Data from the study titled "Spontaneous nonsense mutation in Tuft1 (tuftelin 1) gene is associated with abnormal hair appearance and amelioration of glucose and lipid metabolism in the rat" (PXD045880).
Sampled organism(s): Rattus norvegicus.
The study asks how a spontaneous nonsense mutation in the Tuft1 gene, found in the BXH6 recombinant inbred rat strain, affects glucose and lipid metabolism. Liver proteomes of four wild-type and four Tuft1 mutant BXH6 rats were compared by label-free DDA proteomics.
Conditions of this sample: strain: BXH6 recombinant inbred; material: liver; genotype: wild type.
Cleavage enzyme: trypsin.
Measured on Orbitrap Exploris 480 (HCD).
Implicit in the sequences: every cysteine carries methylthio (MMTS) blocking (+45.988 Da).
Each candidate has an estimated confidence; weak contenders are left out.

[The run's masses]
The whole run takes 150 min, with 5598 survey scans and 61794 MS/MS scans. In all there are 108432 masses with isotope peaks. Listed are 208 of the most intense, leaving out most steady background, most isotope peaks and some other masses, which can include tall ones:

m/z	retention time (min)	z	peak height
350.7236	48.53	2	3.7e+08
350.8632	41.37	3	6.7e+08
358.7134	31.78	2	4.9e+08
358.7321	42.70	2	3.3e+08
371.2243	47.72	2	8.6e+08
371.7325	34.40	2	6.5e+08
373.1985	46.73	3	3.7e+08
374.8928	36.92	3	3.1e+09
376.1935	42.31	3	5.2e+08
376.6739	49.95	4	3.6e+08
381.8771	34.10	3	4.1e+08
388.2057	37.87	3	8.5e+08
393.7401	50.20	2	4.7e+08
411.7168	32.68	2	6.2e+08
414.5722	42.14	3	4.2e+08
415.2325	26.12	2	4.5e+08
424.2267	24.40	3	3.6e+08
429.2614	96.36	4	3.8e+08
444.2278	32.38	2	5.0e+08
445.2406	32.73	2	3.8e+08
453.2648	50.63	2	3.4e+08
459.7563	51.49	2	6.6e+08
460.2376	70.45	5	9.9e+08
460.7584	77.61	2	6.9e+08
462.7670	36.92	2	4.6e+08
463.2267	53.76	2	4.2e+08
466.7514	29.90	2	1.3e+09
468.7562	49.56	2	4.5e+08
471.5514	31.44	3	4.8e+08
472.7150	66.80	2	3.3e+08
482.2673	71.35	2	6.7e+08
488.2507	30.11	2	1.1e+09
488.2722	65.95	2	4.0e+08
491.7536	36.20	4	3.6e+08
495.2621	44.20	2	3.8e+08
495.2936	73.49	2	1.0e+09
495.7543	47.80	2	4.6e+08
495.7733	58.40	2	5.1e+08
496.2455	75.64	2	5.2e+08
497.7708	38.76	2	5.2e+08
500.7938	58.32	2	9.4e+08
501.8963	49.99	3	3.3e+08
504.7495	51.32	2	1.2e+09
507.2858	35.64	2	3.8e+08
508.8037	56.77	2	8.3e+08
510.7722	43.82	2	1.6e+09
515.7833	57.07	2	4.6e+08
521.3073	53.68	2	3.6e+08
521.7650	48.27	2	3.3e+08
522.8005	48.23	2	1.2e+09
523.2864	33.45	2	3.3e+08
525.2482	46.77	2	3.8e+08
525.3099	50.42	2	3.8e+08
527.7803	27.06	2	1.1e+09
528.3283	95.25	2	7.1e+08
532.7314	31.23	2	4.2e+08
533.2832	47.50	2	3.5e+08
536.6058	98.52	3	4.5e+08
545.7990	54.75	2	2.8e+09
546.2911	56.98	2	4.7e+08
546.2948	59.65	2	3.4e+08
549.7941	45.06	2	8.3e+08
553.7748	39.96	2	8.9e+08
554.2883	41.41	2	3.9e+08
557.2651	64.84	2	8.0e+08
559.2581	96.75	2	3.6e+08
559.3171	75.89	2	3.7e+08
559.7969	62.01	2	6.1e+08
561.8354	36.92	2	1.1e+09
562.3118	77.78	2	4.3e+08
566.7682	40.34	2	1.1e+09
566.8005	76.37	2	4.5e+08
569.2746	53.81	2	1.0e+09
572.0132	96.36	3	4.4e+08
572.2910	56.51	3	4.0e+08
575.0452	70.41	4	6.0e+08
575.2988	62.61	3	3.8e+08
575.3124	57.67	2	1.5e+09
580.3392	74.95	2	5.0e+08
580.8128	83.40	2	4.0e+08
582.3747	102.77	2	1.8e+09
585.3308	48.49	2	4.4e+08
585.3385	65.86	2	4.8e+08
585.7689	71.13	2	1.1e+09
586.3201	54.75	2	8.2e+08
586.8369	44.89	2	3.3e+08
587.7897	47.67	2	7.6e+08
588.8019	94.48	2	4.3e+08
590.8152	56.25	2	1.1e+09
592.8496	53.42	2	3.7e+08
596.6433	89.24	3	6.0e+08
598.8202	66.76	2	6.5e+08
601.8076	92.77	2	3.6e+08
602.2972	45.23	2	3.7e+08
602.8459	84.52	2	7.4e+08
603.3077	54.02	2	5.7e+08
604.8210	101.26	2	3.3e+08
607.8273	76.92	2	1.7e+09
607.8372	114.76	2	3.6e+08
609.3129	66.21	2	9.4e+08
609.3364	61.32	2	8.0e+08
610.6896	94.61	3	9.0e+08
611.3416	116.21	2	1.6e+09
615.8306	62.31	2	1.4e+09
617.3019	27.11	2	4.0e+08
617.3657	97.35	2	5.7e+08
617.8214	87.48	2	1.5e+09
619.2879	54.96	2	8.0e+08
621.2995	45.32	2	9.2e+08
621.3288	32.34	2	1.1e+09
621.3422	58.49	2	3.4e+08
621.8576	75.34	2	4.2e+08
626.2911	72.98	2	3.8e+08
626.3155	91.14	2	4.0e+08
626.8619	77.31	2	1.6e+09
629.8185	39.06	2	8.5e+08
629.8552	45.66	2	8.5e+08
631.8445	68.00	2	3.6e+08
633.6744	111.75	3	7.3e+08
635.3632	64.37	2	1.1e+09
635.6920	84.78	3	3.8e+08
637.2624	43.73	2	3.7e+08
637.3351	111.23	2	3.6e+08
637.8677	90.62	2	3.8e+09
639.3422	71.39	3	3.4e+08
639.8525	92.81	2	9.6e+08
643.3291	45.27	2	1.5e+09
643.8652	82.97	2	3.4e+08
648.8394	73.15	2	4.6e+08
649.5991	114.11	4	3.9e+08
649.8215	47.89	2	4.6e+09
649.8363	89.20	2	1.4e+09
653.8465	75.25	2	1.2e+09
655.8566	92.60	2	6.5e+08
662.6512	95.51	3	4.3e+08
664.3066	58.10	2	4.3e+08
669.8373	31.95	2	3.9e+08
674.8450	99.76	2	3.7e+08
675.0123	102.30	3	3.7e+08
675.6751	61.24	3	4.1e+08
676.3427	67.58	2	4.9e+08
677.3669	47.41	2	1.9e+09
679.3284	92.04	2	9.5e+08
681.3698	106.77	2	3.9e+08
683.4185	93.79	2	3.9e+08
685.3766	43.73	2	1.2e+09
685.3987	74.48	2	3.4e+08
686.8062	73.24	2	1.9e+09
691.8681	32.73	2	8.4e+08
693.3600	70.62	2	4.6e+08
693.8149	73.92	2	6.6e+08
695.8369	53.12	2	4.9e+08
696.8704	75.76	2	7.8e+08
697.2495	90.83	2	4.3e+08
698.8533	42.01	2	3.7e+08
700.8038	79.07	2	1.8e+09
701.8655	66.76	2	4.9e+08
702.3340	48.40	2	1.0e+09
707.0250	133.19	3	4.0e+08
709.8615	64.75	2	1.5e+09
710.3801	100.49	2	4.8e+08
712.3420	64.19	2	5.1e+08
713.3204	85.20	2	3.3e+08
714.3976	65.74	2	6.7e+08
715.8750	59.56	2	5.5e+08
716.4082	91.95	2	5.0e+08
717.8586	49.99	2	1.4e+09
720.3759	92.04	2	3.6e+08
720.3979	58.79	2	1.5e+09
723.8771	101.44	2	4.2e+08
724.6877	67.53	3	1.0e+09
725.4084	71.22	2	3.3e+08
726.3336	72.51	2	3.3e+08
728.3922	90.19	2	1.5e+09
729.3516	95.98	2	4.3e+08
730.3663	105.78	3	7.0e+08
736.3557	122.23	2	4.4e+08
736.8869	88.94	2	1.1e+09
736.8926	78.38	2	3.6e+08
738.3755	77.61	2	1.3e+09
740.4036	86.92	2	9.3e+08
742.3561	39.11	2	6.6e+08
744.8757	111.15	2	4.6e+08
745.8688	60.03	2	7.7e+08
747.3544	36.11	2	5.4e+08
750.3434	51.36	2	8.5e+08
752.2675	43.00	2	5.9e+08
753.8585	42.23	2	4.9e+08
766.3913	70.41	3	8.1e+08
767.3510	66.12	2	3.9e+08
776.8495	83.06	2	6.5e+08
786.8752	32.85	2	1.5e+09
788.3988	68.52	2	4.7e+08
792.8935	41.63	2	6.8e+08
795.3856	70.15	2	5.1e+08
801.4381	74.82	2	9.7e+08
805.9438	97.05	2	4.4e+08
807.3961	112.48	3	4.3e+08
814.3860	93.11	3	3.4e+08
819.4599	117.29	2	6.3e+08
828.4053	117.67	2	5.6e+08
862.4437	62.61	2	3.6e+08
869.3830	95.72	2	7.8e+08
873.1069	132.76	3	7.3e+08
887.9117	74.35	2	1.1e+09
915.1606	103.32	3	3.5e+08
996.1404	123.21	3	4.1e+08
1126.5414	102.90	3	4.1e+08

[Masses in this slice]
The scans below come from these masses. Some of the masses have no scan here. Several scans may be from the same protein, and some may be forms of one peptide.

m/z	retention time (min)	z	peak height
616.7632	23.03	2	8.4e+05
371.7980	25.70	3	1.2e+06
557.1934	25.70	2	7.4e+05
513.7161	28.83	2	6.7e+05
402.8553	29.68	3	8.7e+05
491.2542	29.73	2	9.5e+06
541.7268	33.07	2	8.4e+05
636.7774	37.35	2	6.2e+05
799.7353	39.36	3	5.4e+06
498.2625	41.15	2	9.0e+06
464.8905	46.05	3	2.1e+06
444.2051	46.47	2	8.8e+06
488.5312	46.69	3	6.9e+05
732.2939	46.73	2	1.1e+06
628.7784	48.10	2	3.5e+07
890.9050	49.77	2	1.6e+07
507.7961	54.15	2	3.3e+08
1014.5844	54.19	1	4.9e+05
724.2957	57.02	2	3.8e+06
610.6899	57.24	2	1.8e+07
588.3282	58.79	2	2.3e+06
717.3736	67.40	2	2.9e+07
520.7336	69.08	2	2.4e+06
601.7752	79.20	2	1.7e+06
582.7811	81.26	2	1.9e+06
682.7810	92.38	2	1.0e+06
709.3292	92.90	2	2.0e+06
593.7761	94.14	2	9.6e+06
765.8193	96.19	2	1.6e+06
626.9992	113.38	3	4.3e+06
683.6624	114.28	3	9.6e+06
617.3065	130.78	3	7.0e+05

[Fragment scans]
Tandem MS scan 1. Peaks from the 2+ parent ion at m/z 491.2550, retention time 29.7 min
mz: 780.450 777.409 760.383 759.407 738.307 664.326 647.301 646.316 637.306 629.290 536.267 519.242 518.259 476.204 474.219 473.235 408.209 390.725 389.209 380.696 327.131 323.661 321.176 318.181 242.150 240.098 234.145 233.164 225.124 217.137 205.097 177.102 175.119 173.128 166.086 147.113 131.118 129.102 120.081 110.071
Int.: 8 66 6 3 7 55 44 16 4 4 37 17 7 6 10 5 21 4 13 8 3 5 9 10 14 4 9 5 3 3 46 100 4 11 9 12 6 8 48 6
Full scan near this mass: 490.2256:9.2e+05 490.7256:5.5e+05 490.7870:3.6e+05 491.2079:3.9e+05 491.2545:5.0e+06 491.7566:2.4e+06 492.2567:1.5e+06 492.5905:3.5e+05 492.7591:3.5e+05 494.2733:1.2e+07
Ion assignments:
147.113	y1 +K
234.145	y2 +S
321.176	y3 +S
408.209	y4 +S
536.267	y5 +Q
664.326	y6 +Q
777.409	y7 +L
389.209	y7^2
205.097	b2 +GF
318.181	b3 +L
129.102	y1-H2O
518.259	y5-H2O
519.242	y5-NH3
646.316	y6-H2O
647.301	y6-NH3
323.661	y6-H2O^2
759.407	y7-H2O
760.383	y7-NH3
380.696	y7-NH3^2
177.102	a2
242.150	int. LQ
120.081	imm(F)
Matches:
1. GFLQQSSSK - 0.99
From: Sodium-coupled neutral amino acid transporter 3 (Slc38a3, Q9JHZ9)

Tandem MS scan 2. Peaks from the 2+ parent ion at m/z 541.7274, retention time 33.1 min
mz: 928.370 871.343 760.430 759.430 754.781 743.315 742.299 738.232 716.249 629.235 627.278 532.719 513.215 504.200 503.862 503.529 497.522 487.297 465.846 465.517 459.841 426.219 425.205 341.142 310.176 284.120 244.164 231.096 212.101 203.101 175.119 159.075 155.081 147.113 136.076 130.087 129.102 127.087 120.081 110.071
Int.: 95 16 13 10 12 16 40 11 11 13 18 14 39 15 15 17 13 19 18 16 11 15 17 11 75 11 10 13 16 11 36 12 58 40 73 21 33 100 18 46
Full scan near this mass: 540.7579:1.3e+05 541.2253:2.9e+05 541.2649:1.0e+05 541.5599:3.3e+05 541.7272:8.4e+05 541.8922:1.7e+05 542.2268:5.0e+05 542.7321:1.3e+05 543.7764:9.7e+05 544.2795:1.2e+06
Ion assignments:
147.113	y1 +K
310.176	y2 +Y
425.205	y3 +D
627.278	y5 +AM
742.299	y6 +D
871.343	y7 +E
928.370	y8 +G
513.215	y9^2 +P
155.081	b2 +GP
212.101	b3 +G
341.142	b4 +E
129.102	y1-H2O
130.087	y1-NH3
127.087	a2
532.719	prec-H2O^2
136.076	imm(Y)
Matches:
1. GPGEDAMDYK - 0.99
From: non-specific serine/threonine protein kinase (Akt2, A6J9E0)

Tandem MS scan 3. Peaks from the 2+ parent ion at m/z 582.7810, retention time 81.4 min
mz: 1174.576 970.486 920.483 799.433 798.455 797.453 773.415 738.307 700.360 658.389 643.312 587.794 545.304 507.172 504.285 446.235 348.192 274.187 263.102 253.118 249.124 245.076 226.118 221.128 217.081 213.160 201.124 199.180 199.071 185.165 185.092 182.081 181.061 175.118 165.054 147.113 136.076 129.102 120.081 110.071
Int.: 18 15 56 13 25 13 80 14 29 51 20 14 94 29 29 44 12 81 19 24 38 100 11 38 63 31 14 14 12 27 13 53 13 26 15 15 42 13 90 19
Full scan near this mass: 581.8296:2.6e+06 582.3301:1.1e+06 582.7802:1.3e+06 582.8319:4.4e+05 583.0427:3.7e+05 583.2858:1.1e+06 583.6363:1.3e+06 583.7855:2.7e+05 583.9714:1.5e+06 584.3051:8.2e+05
Ion assignments:
175.118	y1 +R
274.187	y2 +V
446.235	y4 +GD
545.304	y5 +V
658.389	y6 +I
773.415	y7 +D
920.483	y8 +F
245.076	b2 +DE
507.172	b4 +FD
217.081	a2
185.165	int. IV-CO
213.160	int. IV
263.102	int. FD
120.081	imm(F)
Matches:
1. DEFDIVGDVR - 0.99
From: Alanine--glyoxylate aminotransferase 2, mitochondrial (Agxt2, Q64565)

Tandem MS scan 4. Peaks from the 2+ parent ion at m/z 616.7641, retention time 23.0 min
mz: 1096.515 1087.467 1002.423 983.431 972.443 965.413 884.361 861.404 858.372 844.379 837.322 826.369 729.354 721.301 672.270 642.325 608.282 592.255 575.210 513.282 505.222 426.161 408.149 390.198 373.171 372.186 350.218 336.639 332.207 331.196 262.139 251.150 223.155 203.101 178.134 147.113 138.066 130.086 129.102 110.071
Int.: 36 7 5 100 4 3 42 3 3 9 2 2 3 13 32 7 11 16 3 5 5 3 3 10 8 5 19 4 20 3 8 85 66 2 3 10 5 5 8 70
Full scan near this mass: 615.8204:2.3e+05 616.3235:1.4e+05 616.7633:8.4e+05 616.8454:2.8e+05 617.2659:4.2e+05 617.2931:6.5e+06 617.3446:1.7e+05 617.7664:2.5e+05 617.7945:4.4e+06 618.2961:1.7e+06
Ion assignments:
575.210	y4
672.270	y5 +P
336.639	y5^2
858.372	y7 +SV
1002.423	y9 +GS
203.101	a2
110.071	imm(H)
Matches:
1. ETGSSVPHNCR - 0.90
From: Ribonuclease 4 (Rnase4, O55004)

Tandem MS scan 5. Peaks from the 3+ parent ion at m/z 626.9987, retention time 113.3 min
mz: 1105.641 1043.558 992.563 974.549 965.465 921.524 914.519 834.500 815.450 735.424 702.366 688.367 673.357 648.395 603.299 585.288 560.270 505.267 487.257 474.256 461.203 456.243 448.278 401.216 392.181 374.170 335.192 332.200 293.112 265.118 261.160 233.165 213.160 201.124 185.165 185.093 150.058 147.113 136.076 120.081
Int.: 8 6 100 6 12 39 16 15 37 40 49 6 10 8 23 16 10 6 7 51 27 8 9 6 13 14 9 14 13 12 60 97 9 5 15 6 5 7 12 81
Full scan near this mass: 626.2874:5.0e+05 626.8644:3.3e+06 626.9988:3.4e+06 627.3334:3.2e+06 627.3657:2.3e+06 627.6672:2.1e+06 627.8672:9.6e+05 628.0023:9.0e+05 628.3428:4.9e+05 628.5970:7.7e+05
Ion assignments:
147.113	y1 +K
474.256	y4 +PTE
603.299	y5 +E
702.366	y6 +V
815.450	y7 +L
914.519	y8 +V
1043.558	y9 +E
293.112	b2 +EY
392.181	b3 +V
505.267	b4 +L
965.465	b8
456.243	y4-H2O
585.288	y5-H2O
374.170	b3-H2O
487.257	b4-H2O
265.118	a2
185.093	int. PS
185.165	int. VL-CO
213.160	int. VL
461.203	int. PSFE
560.270	int. PSFEV
673.357	int. PSFEVL
120.081	imm(F)
136.076	imm(Y)
Matches:
1. EYVLPSFEVLVEPTEK - 0.99
From: Complement C3 (C3, P01026)
Likely interfering peptide: FLASVSTVLTSK (2+), giving b2 261.160, y3 335.192, y4 448.278, y6 648.395, y7 735.424, y9 921.524, y10 992.563, y11 1105.641

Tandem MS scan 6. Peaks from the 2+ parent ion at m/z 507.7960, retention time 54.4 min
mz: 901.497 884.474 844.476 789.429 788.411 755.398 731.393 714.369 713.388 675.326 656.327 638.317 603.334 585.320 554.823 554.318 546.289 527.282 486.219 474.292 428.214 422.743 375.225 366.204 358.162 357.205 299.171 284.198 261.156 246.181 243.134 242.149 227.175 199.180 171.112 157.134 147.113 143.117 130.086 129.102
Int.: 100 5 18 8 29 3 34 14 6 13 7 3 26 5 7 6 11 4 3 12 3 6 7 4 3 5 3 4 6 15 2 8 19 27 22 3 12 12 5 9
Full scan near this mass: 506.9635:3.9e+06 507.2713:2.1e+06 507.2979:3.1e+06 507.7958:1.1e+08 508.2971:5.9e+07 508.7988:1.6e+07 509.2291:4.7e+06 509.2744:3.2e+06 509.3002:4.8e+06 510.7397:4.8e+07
Ion assignments:
147.113	y1 +K
246.181	y2 +V
375.225	y3 +E
474.292	y4 +V
603.334	y5 +E
731.393	y6 +Q
366.204	y6^2
844.476	y7 +L
422.743	y7^2
901.497	y8 +G
171.112	b2 +IG
284.198	b3 +L
129.102	y1-H2O
130.086	y1-NH3
585.320	y5-H2O
713.388	y6-H2O
714.369	y6-NH3
884.474	y8-NH3
143.117	a2
242.149	int. LQ
299.171	int. GLQ
358.162	int. EVE
428.214	int. GLQE
486.219	int. QEVE
Matches:
1. IGLQEVEVK - 0.99
From: Complement C3 (C3, P01026)

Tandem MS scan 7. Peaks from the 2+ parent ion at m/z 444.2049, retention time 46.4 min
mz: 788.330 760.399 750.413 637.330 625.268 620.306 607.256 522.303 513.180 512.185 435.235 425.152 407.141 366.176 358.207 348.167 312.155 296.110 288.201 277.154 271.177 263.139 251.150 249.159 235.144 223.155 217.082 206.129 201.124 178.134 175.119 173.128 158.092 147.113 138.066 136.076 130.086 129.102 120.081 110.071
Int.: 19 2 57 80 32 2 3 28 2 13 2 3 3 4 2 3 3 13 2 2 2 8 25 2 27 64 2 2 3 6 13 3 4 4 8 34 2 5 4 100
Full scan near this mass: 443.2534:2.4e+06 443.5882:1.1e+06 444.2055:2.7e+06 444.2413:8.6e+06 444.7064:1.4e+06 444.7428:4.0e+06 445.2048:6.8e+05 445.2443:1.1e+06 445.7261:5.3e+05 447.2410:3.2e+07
Ion assignments:
147.113	y1 +K
296.110	y2 +C
425.152	y3 +E
512.185	y4 +S
625.268	y5 +L
788.330	y6 +Y
263.139	b2 +VY
129.102	y1-H2O
130.086	y1-NH3
407.141	y3-H2O
607.256	y5-H2O
235.144	a2
136.076	imm(Y)
Matches:
1. VYLSECK - 0.99
From: Plasminogen (Plg, Q01177)

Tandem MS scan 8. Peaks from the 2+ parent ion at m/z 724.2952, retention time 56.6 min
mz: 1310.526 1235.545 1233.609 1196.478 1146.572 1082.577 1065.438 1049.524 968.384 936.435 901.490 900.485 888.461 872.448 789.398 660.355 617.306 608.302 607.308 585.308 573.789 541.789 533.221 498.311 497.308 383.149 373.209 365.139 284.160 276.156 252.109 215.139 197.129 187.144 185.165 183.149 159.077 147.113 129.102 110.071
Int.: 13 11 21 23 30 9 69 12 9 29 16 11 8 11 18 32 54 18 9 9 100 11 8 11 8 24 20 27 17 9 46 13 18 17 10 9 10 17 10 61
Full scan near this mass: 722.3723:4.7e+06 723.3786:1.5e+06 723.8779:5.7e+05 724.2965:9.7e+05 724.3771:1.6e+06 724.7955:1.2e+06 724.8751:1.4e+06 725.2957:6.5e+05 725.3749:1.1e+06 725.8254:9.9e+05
Ion assignments:
147.113	y1 +K
276.156	y2 +E
373.209	y3 +P
607.308	y5 +FS
968.384	y8 +PCD
1065.438	y9 +P
533.221	y9^2
1196.478	y10 +M
1310.526	y11 +N
252.109	b2 +HN
383.149	b3 +M
129.102	y1-H2O
365.139	b3-H2O
110.071	imm(H)
Matches:
1. HNMPPCDFSPEK - 0.99
From: Alanine--glyoxylate aminotransferase 2, mitochondrial (Agxt2, Q64565)
Likely interfering peptide: ITSPLM[+15.9949]EPSSIEK (2+), giving b2 215.139, y6 660.355, y7 789.398, y8 936.435, y9 1049.524, y10 1146.572, y11 1233.609

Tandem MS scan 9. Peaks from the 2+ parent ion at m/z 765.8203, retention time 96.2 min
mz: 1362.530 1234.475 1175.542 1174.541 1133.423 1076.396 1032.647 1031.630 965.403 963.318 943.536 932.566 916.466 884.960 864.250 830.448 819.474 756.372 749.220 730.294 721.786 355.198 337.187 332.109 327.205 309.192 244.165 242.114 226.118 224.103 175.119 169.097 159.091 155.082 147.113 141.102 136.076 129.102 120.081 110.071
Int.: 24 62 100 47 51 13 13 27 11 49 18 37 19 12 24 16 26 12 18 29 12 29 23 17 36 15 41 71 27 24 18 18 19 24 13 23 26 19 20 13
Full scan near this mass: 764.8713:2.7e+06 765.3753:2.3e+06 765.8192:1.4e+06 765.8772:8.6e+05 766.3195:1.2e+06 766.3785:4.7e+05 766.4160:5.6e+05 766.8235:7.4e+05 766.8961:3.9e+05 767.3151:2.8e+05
Ion assignments:
175.119	y1 +R
749.220	y5
864.250	y6 +D
963.318	y7 +V
1076.396	y8 +I
1133.423	y9 +G
1234.475	y10 +T
1362.530	y11 +Q
730.294	y12^2 +P
169.097	b2 +AP
721.786	y12-NH3^2
141.102	a2
120.081	imm(F)
Matches:
1. APQTGIVDECCFR - 0.99
From: Insulin-like growth factor 1 (Igf1, P08025)

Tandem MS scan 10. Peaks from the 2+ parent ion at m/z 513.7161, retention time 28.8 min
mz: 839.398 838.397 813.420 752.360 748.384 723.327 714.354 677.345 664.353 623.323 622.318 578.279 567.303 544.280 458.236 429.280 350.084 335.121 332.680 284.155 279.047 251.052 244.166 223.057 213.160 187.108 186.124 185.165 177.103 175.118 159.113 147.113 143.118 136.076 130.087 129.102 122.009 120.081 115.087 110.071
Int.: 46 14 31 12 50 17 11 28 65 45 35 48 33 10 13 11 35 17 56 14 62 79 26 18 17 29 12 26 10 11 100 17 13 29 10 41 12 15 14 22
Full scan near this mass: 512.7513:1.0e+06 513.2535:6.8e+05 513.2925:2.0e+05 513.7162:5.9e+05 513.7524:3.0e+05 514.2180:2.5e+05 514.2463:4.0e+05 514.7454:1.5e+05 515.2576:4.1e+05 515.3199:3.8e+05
Ion assignments:
147.113	y1 +K
244.166	y2 +P
429.280	y4 +GK
578.279	y5 +C
677.345	y6 +V
748.384	y7 +A
279.047	b2 +CE
350.084	b3 +A
129.102	y1-H2O
130.087	y1-NH3
122.009	a1
251.052	a2
335.121	int. CGK
Matches:
1. CEAVCGKPK - 0.99
From: Haptoglobin (Hp, P06866)

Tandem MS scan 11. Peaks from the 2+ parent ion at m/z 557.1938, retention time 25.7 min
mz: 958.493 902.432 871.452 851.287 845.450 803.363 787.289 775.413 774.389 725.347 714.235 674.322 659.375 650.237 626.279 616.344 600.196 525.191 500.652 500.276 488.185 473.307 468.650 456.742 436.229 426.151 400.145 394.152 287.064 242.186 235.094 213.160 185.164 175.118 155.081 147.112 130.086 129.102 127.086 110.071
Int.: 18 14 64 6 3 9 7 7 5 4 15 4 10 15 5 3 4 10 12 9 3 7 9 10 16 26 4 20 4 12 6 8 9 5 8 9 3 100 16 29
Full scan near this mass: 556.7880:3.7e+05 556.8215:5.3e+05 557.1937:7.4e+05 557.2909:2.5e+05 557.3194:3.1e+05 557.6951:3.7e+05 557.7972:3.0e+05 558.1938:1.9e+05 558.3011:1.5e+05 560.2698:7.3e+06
Ion assignments:
175.118	y1 +R
600.196	y4 +EM[+15.9949]C
714.235	y5 +N
851.287	y6 +H
426.151	y6^2
500.652	y7^2 +C
400.145	b3 +LCH
650.237	y5-CH4SO
394.152	y6-CH4SO^2
468.650	y7-CH4SO^2
235.094	a2
525.191	prec-CH4SO^2
110.071	imm(H)
Matches:
1. LCHNEM[+15.9949]CR - 0.99
From: Complement C3 (C3, P01026)

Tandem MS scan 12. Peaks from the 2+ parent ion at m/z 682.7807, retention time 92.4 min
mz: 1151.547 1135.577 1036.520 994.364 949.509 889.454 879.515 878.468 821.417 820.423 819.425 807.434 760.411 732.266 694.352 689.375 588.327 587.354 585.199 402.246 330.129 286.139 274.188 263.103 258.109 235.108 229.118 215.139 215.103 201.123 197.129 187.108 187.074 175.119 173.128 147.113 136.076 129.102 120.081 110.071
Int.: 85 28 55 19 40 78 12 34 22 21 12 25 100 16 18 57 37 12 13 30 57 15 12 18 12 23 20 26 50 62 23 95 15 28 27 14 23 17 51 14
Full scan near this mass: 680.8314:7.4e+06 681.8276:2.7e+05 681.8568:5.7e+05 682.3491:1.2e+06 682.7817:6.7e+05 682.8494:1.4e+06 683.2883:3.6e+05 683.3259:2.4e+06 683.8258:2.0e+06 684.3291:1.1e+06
Ion assignments:
147.113	y1 +K
585.199	y5
732.266	y6 +F
994.364	y8 +DF
129.102	y1-H2O
215.139	a2
120.081	imm(F)
Matches:
1. EIQDFFDCSSK - 0.90
From: Coiled-coil-helix-coiled-coil-helix domain containing 1 (Chchd1, A6KKP9)
Likely interfering peptide: DVDFEATWGAVR (2+), giving y1 175.119, b2 215.103, y2 274.188, b3 330.129, y4 402.246, y5 588.327, y6 689.375, y7 760.411, y8 889.454, y9 1036.520, y10 1151.547

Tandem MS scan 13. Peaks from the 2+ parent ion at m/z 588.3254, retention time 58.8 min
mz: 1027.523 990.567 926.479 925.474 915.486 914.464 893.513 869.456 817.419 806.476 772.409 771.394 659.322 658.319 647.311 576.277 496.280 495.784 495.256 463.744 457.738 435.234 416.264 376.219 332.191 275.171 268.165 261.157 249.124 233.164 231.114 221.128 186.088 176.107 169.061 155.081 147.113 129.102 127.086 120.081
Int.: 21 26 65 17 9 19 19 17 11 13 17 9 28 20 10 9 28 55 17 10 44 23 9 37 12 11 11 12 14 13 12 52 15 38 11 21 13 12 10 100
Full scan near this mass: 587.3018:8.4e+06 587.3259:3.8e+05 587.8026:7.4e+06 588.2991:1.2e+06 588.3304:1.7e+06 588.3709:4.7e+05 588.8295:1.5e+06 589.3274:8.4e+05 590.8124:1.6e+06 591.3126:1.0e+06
Ion assignments:
147.113	y1 +K
275.171	y2 +Q
376.219	y3 +T
806.476	y7
893.513	y8 +S
990.567	y9 +P
495.784	y9^2
186.088	b2 +AN
129.102	y1-H2O
169.061	b2-NH3
120.081	imm(F)
Matches:
1. ANPSGFLLTQK - 0.99
From: Inositol polyphosphate 5-phosphatase K (Inpp5k, Q5XIU8)
Likely interfering peptide: FTGPLYYANK (2+), giving b2 249.124, y2 261.157, y3 332.191, y4 495.256, y5 658.319, y8 925.474

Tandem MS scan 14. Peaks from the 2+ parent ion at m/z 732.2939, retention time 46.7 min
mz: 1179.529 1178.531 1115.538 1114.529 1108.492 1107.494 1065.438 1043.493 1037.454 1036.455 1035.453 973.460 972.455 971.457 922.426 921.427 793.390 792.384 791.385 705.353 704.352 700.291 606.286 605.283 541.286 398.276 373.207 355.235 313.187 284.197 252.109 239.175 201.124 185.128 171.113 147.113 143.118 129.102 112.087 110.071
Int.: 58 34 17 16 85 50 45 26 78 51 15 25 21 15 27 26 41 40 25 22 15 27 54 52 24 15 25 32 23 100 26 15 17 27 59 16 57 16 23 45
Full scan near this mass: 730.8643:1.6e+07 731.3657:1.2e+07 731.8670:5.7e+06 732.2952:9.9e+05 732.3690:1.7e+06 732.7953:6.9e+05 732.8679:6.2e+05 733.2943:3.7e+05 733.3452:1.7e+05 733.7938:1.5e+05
Against scan 8, this peptide measures about 16.00 Da heavier. The peaks in common include that scan's b2, y1, y3 and y9.
Ion assignments:
147.113	y1 +K
373.207	y3 +PE
1065.438	y9
252.109	b2 +HN
129.102	y1-H2O
700.291	prec-CH4SO^2
110.071	imm(H)
Matches:
1. HNM[+15.9949]PPCDFSPEK - 0.90
From: Alanine--glyoxylate aminotransferase 2, mitochondrial (Agxt2, Q64565)

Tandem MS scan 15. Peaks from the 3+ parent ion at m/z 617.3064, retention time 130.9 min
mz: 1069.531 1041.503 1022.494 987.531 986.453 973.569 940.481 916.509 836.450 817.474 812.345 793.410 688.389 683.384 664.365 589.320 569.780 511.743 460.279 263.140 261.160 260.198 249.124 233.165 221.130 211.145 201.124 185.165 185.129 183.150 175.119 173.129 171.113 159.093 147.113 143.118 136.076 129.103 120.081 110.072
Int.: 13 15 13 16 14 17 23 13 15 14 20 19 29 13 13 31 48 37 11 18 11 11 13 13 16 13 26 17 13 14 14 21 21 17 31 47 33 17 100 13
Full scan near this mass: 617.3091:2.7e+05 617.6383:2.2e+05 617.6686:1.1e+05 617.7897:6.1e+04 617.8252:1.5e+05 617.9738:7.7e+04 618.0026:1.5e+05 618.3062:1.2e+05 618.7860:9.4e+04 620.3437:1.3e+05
Ion assignments:
147.113	y1 +K
460.279	y4 +ALE
589.320	y5 +E
688.389	y6 +V
916.509	y8 +DL
987.531	y9 +A
171.113	b2 +GL
129.103	y1-H2O
143.118	a2
Matches:
1. GLCESVVEADLVEALEK - 0.90
From: Heterogeneous nuclear ribonucleoprotein L-like (Hnrnpll, A0ABK0M262)
Likely interfering peptide: WLLAAAGVEFEEQFLK (3+), giving y2 260.198, y5 664.365, b7 683.384, y6 793.410, y7 940.481

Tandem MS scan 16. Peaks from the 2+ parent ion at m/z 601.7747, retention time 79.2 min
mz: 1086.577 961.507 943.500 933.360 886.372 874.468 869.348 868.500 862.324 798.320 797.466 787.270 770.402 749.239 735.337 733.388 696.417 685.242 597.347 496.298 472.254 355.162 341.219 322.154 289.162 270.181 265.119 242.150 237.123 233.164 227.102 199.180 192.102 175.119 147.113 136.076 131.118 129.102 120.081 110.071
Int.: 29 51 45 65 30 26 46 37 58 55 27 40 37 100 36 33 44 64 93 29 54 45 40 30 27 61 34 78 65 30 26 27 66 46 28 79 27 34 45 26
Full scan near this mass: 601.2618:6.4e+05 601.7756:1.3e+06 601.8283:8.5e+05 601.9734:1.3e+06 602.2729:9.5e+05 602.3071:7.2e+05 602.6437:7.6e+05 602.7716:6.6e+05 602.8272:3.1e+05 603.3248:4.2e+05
Ion assignments:
175.119	y1 +R
322.154	y2 +M[+15.9949]
749.239	y5 +CYD
862.324	y6 +I
933.360	y7 +A
270.181	b3 +VGL
341.219	b4 +A
685.242	y5-CH4SO
129.102	a2
242.150	int. GLA
136.076	imm(Y)
Matches:
1. VGLAICYDM[+15.9949]R - 0.99
From: Deaminated glutathione amidase (Nit1, Q7TQ94)

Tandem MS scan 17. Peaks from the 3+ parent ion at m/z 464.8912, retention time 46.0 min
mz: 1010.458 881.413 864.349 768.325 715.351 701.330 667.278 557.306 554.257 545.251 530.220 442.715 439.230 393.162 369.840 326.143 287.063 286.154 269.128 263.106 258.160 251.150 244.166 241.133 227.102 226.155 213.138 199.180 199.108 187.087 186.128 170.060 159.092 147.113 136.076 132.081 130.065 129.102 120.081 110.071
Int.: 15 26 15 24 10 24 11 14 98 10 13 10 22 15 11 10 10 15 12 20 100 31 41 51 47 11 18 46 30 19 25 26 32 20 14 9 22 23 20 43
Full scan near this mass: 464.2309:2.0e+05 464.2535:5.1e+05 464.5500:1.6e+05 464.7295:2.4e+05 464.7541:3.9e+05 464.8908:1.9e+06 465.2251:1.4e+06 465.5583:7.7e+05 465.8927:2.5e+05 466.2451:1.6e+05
Ion assignments:
147.113	y1 +K
244.166	y2 +P
393.162	y3 +C
530.220	y4 +H
667.278	y5 +H
768.325	y6 +T
881.413	y7 +I
1010.458	y8 +E
554.257	y9^2 +P
369.840	y9^3
286.154	b2 +WV
129.102	y1-H2O
226.155	y2-H2O
545.251	y9-H2O^2
258.160	a2
199.108	int. PE-CO
227.102	int. PE
287.063	int. HC
715.351	int. PEITHH
110.071	imm(H)
159.092	imm(W)
Matches:
1. WVPEITHHCPK - 0.99
From: Cell division control protein 42 homolog (Cdc42, Q8CFN2)

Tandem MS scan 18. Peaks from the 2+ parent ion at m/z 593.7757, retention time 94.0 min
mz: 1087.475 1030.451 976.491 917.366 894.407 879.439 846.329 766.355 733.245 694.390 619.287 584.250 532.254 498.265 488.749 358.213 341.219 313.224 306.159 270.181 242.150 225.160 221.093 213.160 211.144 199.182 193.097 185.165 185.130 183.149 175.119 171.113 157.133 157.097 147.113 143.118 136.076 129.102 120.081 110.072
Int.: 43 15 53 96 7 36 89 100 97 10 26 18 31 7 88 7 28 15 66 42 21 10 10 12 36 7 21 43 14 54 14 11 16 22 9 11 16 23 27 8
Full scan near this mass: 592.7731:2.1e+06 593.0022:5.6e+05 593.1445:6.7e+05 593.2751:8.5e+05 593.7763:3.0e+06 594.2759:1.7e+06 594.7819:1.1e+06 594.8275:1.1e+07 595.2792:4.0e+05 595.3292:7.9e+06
Compared with scan 16, the neutral mass is about 16.00 Da lighter. Shared peaks include that scan's b3, b4 and y1. Shifted by that mass: that scan's y2 to 306.159, y5 to 733.245, y6 to 846.329, y7 to 917.366.
Ion assignments:
175.119	y1 +R
306.159	y2 +M
584.250	y4 +YD
733.245	y5 +C
846.329	y6 +I
917.366	y7 +A
1030.451	y8 +L
1087.475	y9 +G
157.097	b2 +VG
270.181	b3 +L
341.219	b4 +A
766.355	b7 +ICY
129.102	a2
313.224	a4
143.118	int. GL-CO
157.133	int. LA-CO
171.113	int. GL
185.130	int. LA
242.150	int. GLA
136.076	imm(Y)
Matches:
1. VGLAICYDMR - 0.99
From: Deaminated glutathione amidase (Nit1, Q7TQ94)

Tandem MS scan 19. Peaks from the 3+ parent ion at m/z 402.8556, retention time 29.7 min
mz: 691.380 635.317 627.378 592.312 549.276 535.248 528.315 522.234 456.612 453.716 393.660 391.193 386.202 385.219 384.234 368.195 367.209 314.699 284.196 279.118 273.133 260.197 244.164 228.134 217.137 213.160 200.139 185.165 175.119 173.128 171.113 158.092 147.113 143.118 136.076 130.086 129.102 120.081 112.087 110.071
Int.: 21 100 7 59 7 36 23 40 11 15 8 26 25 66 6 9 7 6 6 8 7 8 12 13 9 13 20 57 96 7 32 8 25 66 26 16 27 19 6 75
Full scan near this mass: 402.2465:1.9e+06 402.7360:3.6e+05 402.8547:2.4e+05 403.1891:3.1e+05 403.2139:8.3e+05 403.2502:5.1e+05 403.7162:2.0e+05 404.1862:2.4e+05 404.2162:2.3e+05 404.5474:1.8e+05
Ion assignments:
175.119	y1 +R
314.699	y5^2
453.716	y7^2 +CE
535.248	y8^2 +Y
158.092	y1-NH3
273.133	a2
110.071	imm(H)
112.087	imm(R-NH3)
136.076	imm(Y)
Matches:
1. HYCESLRPR - 0.95
From: LIM and cysteine-rich domains protein 1 (Lmcd1, Q6AYF2)

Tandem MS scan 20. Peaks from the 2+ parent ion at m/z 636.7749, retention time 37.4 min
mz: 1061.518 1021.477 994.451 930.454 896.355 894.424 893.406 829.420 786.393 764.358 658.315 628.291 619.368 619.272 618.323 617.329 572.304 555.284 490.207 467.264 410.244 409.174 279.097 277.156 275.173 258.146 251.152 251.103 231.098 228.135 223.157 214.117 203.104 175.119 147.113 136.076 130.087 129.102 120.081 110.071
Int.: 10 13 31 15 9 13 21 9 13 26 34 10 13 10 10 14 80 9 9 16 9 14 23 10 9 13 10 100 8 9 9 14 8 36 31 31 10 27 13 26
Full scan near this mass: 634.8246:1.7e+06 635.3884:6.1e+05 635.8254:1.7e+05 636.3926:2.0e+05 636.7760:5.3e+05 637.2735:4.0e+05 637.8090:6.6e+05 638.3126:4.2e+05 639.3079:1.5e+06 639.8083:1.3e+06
Ion assignments:
147.113	y1 +K
275.173	y2 +Q
617.329	y5 +NDL
764.358	y6 +M[+15.9949]
893.406	y7 +E
994.451	y8 +T
279.097	b2 +DY
129.102	y1-H2O
130.087	y1-NH3
258.146	y2-NH3
930.454	y8-CH4SO
251.103	a2
136.076	imm(Y)
Matches:
1. DYTEM[+15.9949]NDLQK - 0.99
From: Glutathione peroxidase 1 (Gpx1, P04041)

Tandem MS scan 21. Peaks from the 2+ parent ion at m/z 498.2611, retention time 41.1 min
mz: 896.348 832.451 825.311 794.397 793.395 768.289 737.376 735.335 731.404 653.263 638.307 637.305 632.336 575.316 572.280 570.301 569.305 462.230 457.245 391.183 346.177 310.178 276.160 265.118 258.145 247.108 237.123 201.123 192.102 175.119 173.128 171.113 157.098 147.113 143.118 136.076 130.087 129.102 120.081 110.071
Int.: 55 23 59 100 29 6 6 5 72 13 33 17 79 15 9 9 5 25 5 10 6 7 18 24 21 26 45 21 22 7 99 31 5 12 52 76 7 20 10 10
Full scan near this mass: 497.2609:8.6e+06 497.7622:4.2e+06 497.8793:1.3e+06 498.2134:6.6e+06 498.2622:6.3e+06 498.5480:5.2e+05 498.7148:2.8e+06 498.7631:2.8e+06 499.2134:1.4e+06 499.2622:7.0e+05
Ion assignments:
147.113	y1 +K
276.160	y2 +E
462.230	y3 +W
575.316	y4 +L
832.451	y6 +KE
129.102	y1-H2O
130.087	y1-NH3
258.145	y2-H2O
136.076	imm(Y)
Matches:
1. YKELWEK - 0.90
From: Inositol polyphosphate 5-phosphatase K (Inpp5k, Q5XIU8)
Likely interfering peptide: VAGDCLDEK (2+), giving b2 171.113, y3 391.183, y5 653.263, y6 768.289, y7 825.311, y8 896.348

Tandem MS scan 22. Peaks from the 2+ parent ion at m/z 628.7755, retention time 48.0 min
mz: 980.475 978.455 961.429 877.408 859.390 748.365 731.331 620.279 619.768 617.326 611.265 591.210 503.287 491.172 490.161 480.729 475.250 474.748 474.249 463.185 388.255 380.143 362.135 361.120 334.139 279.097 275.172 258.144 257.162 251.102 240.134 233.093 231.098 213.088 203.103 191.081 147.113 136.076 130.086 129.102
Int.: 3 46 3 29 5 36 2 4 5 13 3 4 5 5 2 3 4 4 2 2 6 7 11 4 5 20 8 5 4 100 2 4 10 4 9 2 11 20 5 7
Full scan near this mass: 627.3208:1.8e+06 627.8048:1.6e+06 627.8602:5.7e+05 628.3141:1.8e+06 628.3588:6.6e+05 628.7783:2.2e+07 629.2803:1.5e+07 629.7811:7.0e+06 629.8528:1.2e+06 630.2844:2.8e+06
Against scan 20, the neutral mass is about 16.00 Da lighter. Shared peaks include that scan's b2, y1, y2 and y5. Shifted by that mass: that scan's y6 to 748.365, y7 to 877.408, y8 to 978.455.
Ion assignments:
147.113	y1 +K
275.172	y2 +Q
388.255	y3 +L
503.287	y4 +D
617.326	y5 +N
748.365	y6 +M
877.408	y7 +E
978.455	y8 +T
279.097	b2 +DY
380.143	b3 +T
129.102	y1-H2O
130.086	y1-NH3
257.162	y2-H2O
258.144	y2-NH3
859.390	y7-H2O
961.429	y8-NH3
480.729	y8-H2O^2
362.135	b3-H2O
491.172	b4-H2O
251.102	a2
619.768	prec-H2O^2
203.103	int. TE-CO
213.088	int. TE-H2O
231.098	int. TE
361.120	int. MND
490.161	int. EMND
136.076	imm(Y)
Matches:
1. DYTEMNDLQK - 0.99
From: Glutathione peroxidase 1 (Gpx1, P04041)

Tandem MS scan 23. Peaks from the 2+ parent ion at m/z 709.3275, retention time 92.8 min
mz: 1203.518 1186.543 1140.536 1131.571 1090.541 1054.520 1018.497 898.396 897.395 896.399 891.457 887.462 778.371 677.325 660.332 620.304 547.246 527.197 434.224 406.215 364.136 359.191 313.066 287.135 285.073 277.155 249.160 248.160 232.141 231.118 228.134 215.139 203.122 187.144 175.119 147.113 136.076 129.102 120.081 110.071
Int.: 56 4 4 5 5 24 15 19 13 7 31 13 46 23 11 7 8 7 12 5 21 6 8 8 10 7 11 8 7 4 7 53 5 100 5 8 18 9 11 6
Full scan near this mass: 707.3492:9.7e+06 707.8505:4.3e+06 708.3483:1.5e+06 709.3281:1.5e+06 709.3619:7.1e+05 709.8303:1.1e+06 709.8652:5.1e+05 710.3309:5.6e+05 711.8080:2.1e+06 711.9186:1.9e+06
Ion assignments:
147.113	y1 +K
248.160	y2 +T
434.224	y4 +GE
620.304	y5 +W
677.325	y6 +G
778.371	y7 +T
891.457	y8 +I
1054.520	y9 +Y
1203.518	y10 +C
215.139	b2 +TL
364.136	b3 +C
527.197	b4 +Y
129.102	y1-H2O
359.191	y3-H2O
187.144	a2
249.160	int. YI-CO
277.155	int. YI
285.073	int. CY-CO
313.066	int. CY
136.076	imm(Y)
Matches:
1. TLCYITGWGETK - 0.99
From: Plasminogen (Plg, Q01177)

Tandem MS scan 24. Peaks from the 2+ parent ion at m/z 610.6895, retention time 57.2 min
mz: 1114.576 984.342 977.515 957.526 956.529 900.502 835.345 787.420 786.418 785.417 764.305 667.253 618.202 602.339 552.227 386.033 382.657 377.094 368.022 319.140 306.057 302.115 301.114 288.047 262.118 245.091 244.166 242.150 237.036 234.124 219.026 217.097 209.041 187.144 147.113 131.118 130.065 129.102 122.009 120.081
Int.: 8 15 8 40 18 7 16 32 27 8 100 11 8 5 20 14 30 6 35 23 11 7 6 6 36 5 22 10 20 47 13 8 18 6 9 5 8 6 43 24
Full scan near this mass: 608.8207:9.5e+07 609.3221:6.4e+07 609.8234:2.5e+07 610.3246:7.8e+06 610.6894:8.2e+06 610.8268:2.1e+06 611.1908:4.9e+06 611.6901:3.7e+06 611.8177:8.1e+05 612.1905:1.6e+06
Ion assignments:
147.113	y1 +K
552.227	y5
667.253	y6 +D
764.305	y7 +P
382.657	y7^2
835.345	y8 +A
984.342	y9 +C
237.036	b2 +CS
386.033	b3 +C
129.102	y1-H2O
219.026	b2-H2O
368.022	b3-H2O
122.009	a1
209.041	a2
618.202	int. PDGCQA
Matches:
1. CSCAPDGCQAK - 0.99
From: Alanine--glyoxylate aminotransferase 2, mitochondrial (Agxt2, Q64565)

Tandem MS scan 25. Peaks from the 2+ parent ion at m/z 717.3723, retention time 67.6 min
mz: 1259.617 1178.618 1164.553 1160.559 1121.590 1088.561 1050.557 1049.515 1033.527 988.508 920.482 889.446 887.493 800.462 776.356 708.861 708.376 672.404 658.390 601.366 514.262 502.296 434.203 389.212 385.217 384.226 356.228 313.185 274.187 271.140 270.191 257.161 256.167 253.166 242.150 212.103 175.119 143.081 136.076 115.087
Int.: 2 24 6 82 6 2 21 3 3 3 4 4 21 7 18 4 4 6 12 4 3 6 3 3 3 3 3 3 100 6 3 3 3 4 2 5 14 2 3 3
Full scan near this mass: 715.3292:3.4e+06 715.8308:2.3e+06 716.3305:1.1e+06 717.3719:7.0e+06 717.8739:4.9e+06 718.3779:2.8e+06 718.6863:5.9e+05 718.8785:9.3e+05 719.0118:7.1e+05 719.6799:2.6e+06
Relative to scan 3, this peptide measures about 269.18 Da heavier. The peaks in common include scan 3's y1, y2, y6 and y8. Moved by the same mass: that scan's b2 to 514.262 (b4 here), b4 to 776.356 (b6 here).
Ion assignments:
175.119	y1 +R
274.187	y2 +V
389.212	y3 +D
658.390	y6 +IVG
920.482	y8 +FD
1049.515	y9 +E
1164.553	y10 +D
270.191	b2 +LR
385.217	b3 +D
514.262	b4 +E
776.356	b6 +FD
889.446	b7 +I
988.508	b8 +V
1160.559	b10 +GD
1259.617	b11 +V
257.161	y2-NH3
253.166	b2-NH3
708.376	prec-H2O^2
708.861	prec-NH3^2
Matches:
1. LRDEFDIVGDVR - 0.99
From: Alanine--glyoxylate aminotransferase 2, mitochondrial (Agxt2, Q64565)

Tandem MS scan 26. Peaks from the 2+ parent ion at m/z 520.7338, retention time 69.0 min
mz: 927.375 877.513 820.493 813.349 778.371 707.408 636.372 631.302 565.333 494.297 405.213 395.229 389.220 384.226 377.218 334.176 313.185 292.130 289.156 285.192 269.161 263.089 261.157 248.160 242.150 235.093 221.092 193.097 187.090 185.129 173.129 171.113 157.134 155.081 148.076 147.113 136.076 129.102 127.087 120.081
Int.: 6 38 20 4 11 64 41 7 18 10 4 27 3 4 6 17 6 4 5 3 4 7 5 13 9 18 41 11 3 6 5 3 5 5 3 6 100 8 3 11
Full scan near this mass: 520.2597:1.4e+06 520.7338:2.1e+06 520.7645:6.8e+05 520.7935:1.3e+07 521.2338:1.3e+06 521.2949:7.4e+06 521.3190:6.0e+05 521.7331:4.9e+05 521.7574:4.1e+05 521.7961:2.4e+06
Ion assignments:
269.161	y2 +HL
631.302	y6
778.371	y7 +F
927.375	y8 +C
263.089	b2 +LC
235.093	a2
120.081	imm(F)
Matches:
1. LCFSTSSHL - 0.90
From: Heterogeneous nuclear ribonucleoprotein L-like (Hnrnpll, A0ABK0M262)

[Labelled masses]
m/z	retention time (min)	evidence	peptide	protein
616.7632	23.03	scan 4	ETGSSVPHNCR	Rnase4
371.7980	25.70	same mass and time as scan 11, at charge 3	LCHNEM[+15.9949]CR	C3
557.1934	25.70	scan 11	LCHNEM[+15.9949]CR	C3
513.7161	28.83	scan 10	CEAVCGKPK	Hp
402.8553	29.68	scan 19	HYCESLRPR	Lmcd1
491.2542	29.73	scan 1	GFLQQSSSK	Slc38a3
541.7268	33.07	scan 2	GPGEDAMDYK	Akt2
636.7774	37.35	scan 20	DYTEM[+15.9949]NDLQK	Gpx1
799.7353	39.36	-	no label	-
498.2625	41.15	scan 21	YKELWEK	Inpp5k
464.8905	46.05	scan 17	WVPEITHHCPK	Cdc42
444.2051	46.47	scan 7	VYLSECK	Plg
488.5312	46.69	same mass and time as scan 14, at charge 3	HNM[+15.9949]PPCDFSPEK	Agxt2
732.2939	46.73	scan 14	HNM[+15.9949]PPCDFSPEK	Agxt2
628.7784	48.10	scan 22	DYTEMNDLQK	Gpx1
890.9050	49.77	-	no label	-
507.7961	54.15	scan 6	IGLQEVEVK	C3
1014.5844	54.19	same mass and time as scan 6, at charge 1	IGLQEVEVK	C3
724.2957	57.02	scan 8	HNMPPCDFSPEK	Agxt2
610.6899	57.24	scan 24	CSCAPDGCQAK	Agxt2
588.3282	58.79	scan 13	ANPSGFLLTQK	Inpp5k
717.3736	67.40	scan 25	LRDEFDIVGDVR	Agxt2
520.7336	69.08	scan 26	LCFSTSSHL	Hnrnpll
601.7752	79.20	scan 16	VGLAICYDM[+15.9949]R	Nit1
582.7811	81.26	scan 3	DEFDIVGDVR	Agxt2
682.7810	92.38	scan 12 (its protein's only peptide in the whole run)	EIQDFFDCSSK	Chchd1 (rests on one peptide)
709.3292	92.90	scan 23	TLCYITGWGETK	Plg
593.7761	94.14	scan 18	VGLAICYDMR	Nit1
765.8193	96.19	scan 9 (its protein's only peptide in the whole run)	APQTGIVDECCFR	Igf1 (rests on one peptide)
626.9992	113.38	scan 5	EYVLPSFEVLVEPTEK	C3
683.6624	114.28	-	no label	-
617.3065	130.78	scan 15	GLCESVVEADLVEALEK	Hnrnpll

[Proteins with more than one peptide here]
- Scans 3, 8, 14, 24 and 25: 4 peptides of Alanine--glyoxylate aminotransferase 2, mitochondrial (Agxt2, Q64565). These scans cover residues 44-55, 250-260 and 419-430 of its 512 residues.
- Scans 5, 6 and 11: 3 peptides of Complement C3 (C3, P01026). These scans cover residues 226-241, 905-913 and 1505-1512 of its 1663 residues.
- Scans 7 and 23: 2 peptides of Plasminogen (Plg, Q01177). These scans cover residues 98-104 and 699-710 of its 812 residues.
- Scans 13 and 21: 2 peptides of Inositol polyphosphate 5-phosphatase K (Inpp5k, Q5XIU8). These scans cover residues 217-223 and 285-295 of its 446 residues.
- Scans 15 and 26: 2 peptides of Heterogeneous nuclear ribonucleoprotein L-like (Hnrnpll, A0ABK0M262). These scans cover residues 131-147 and 583-591 of its 591 residues.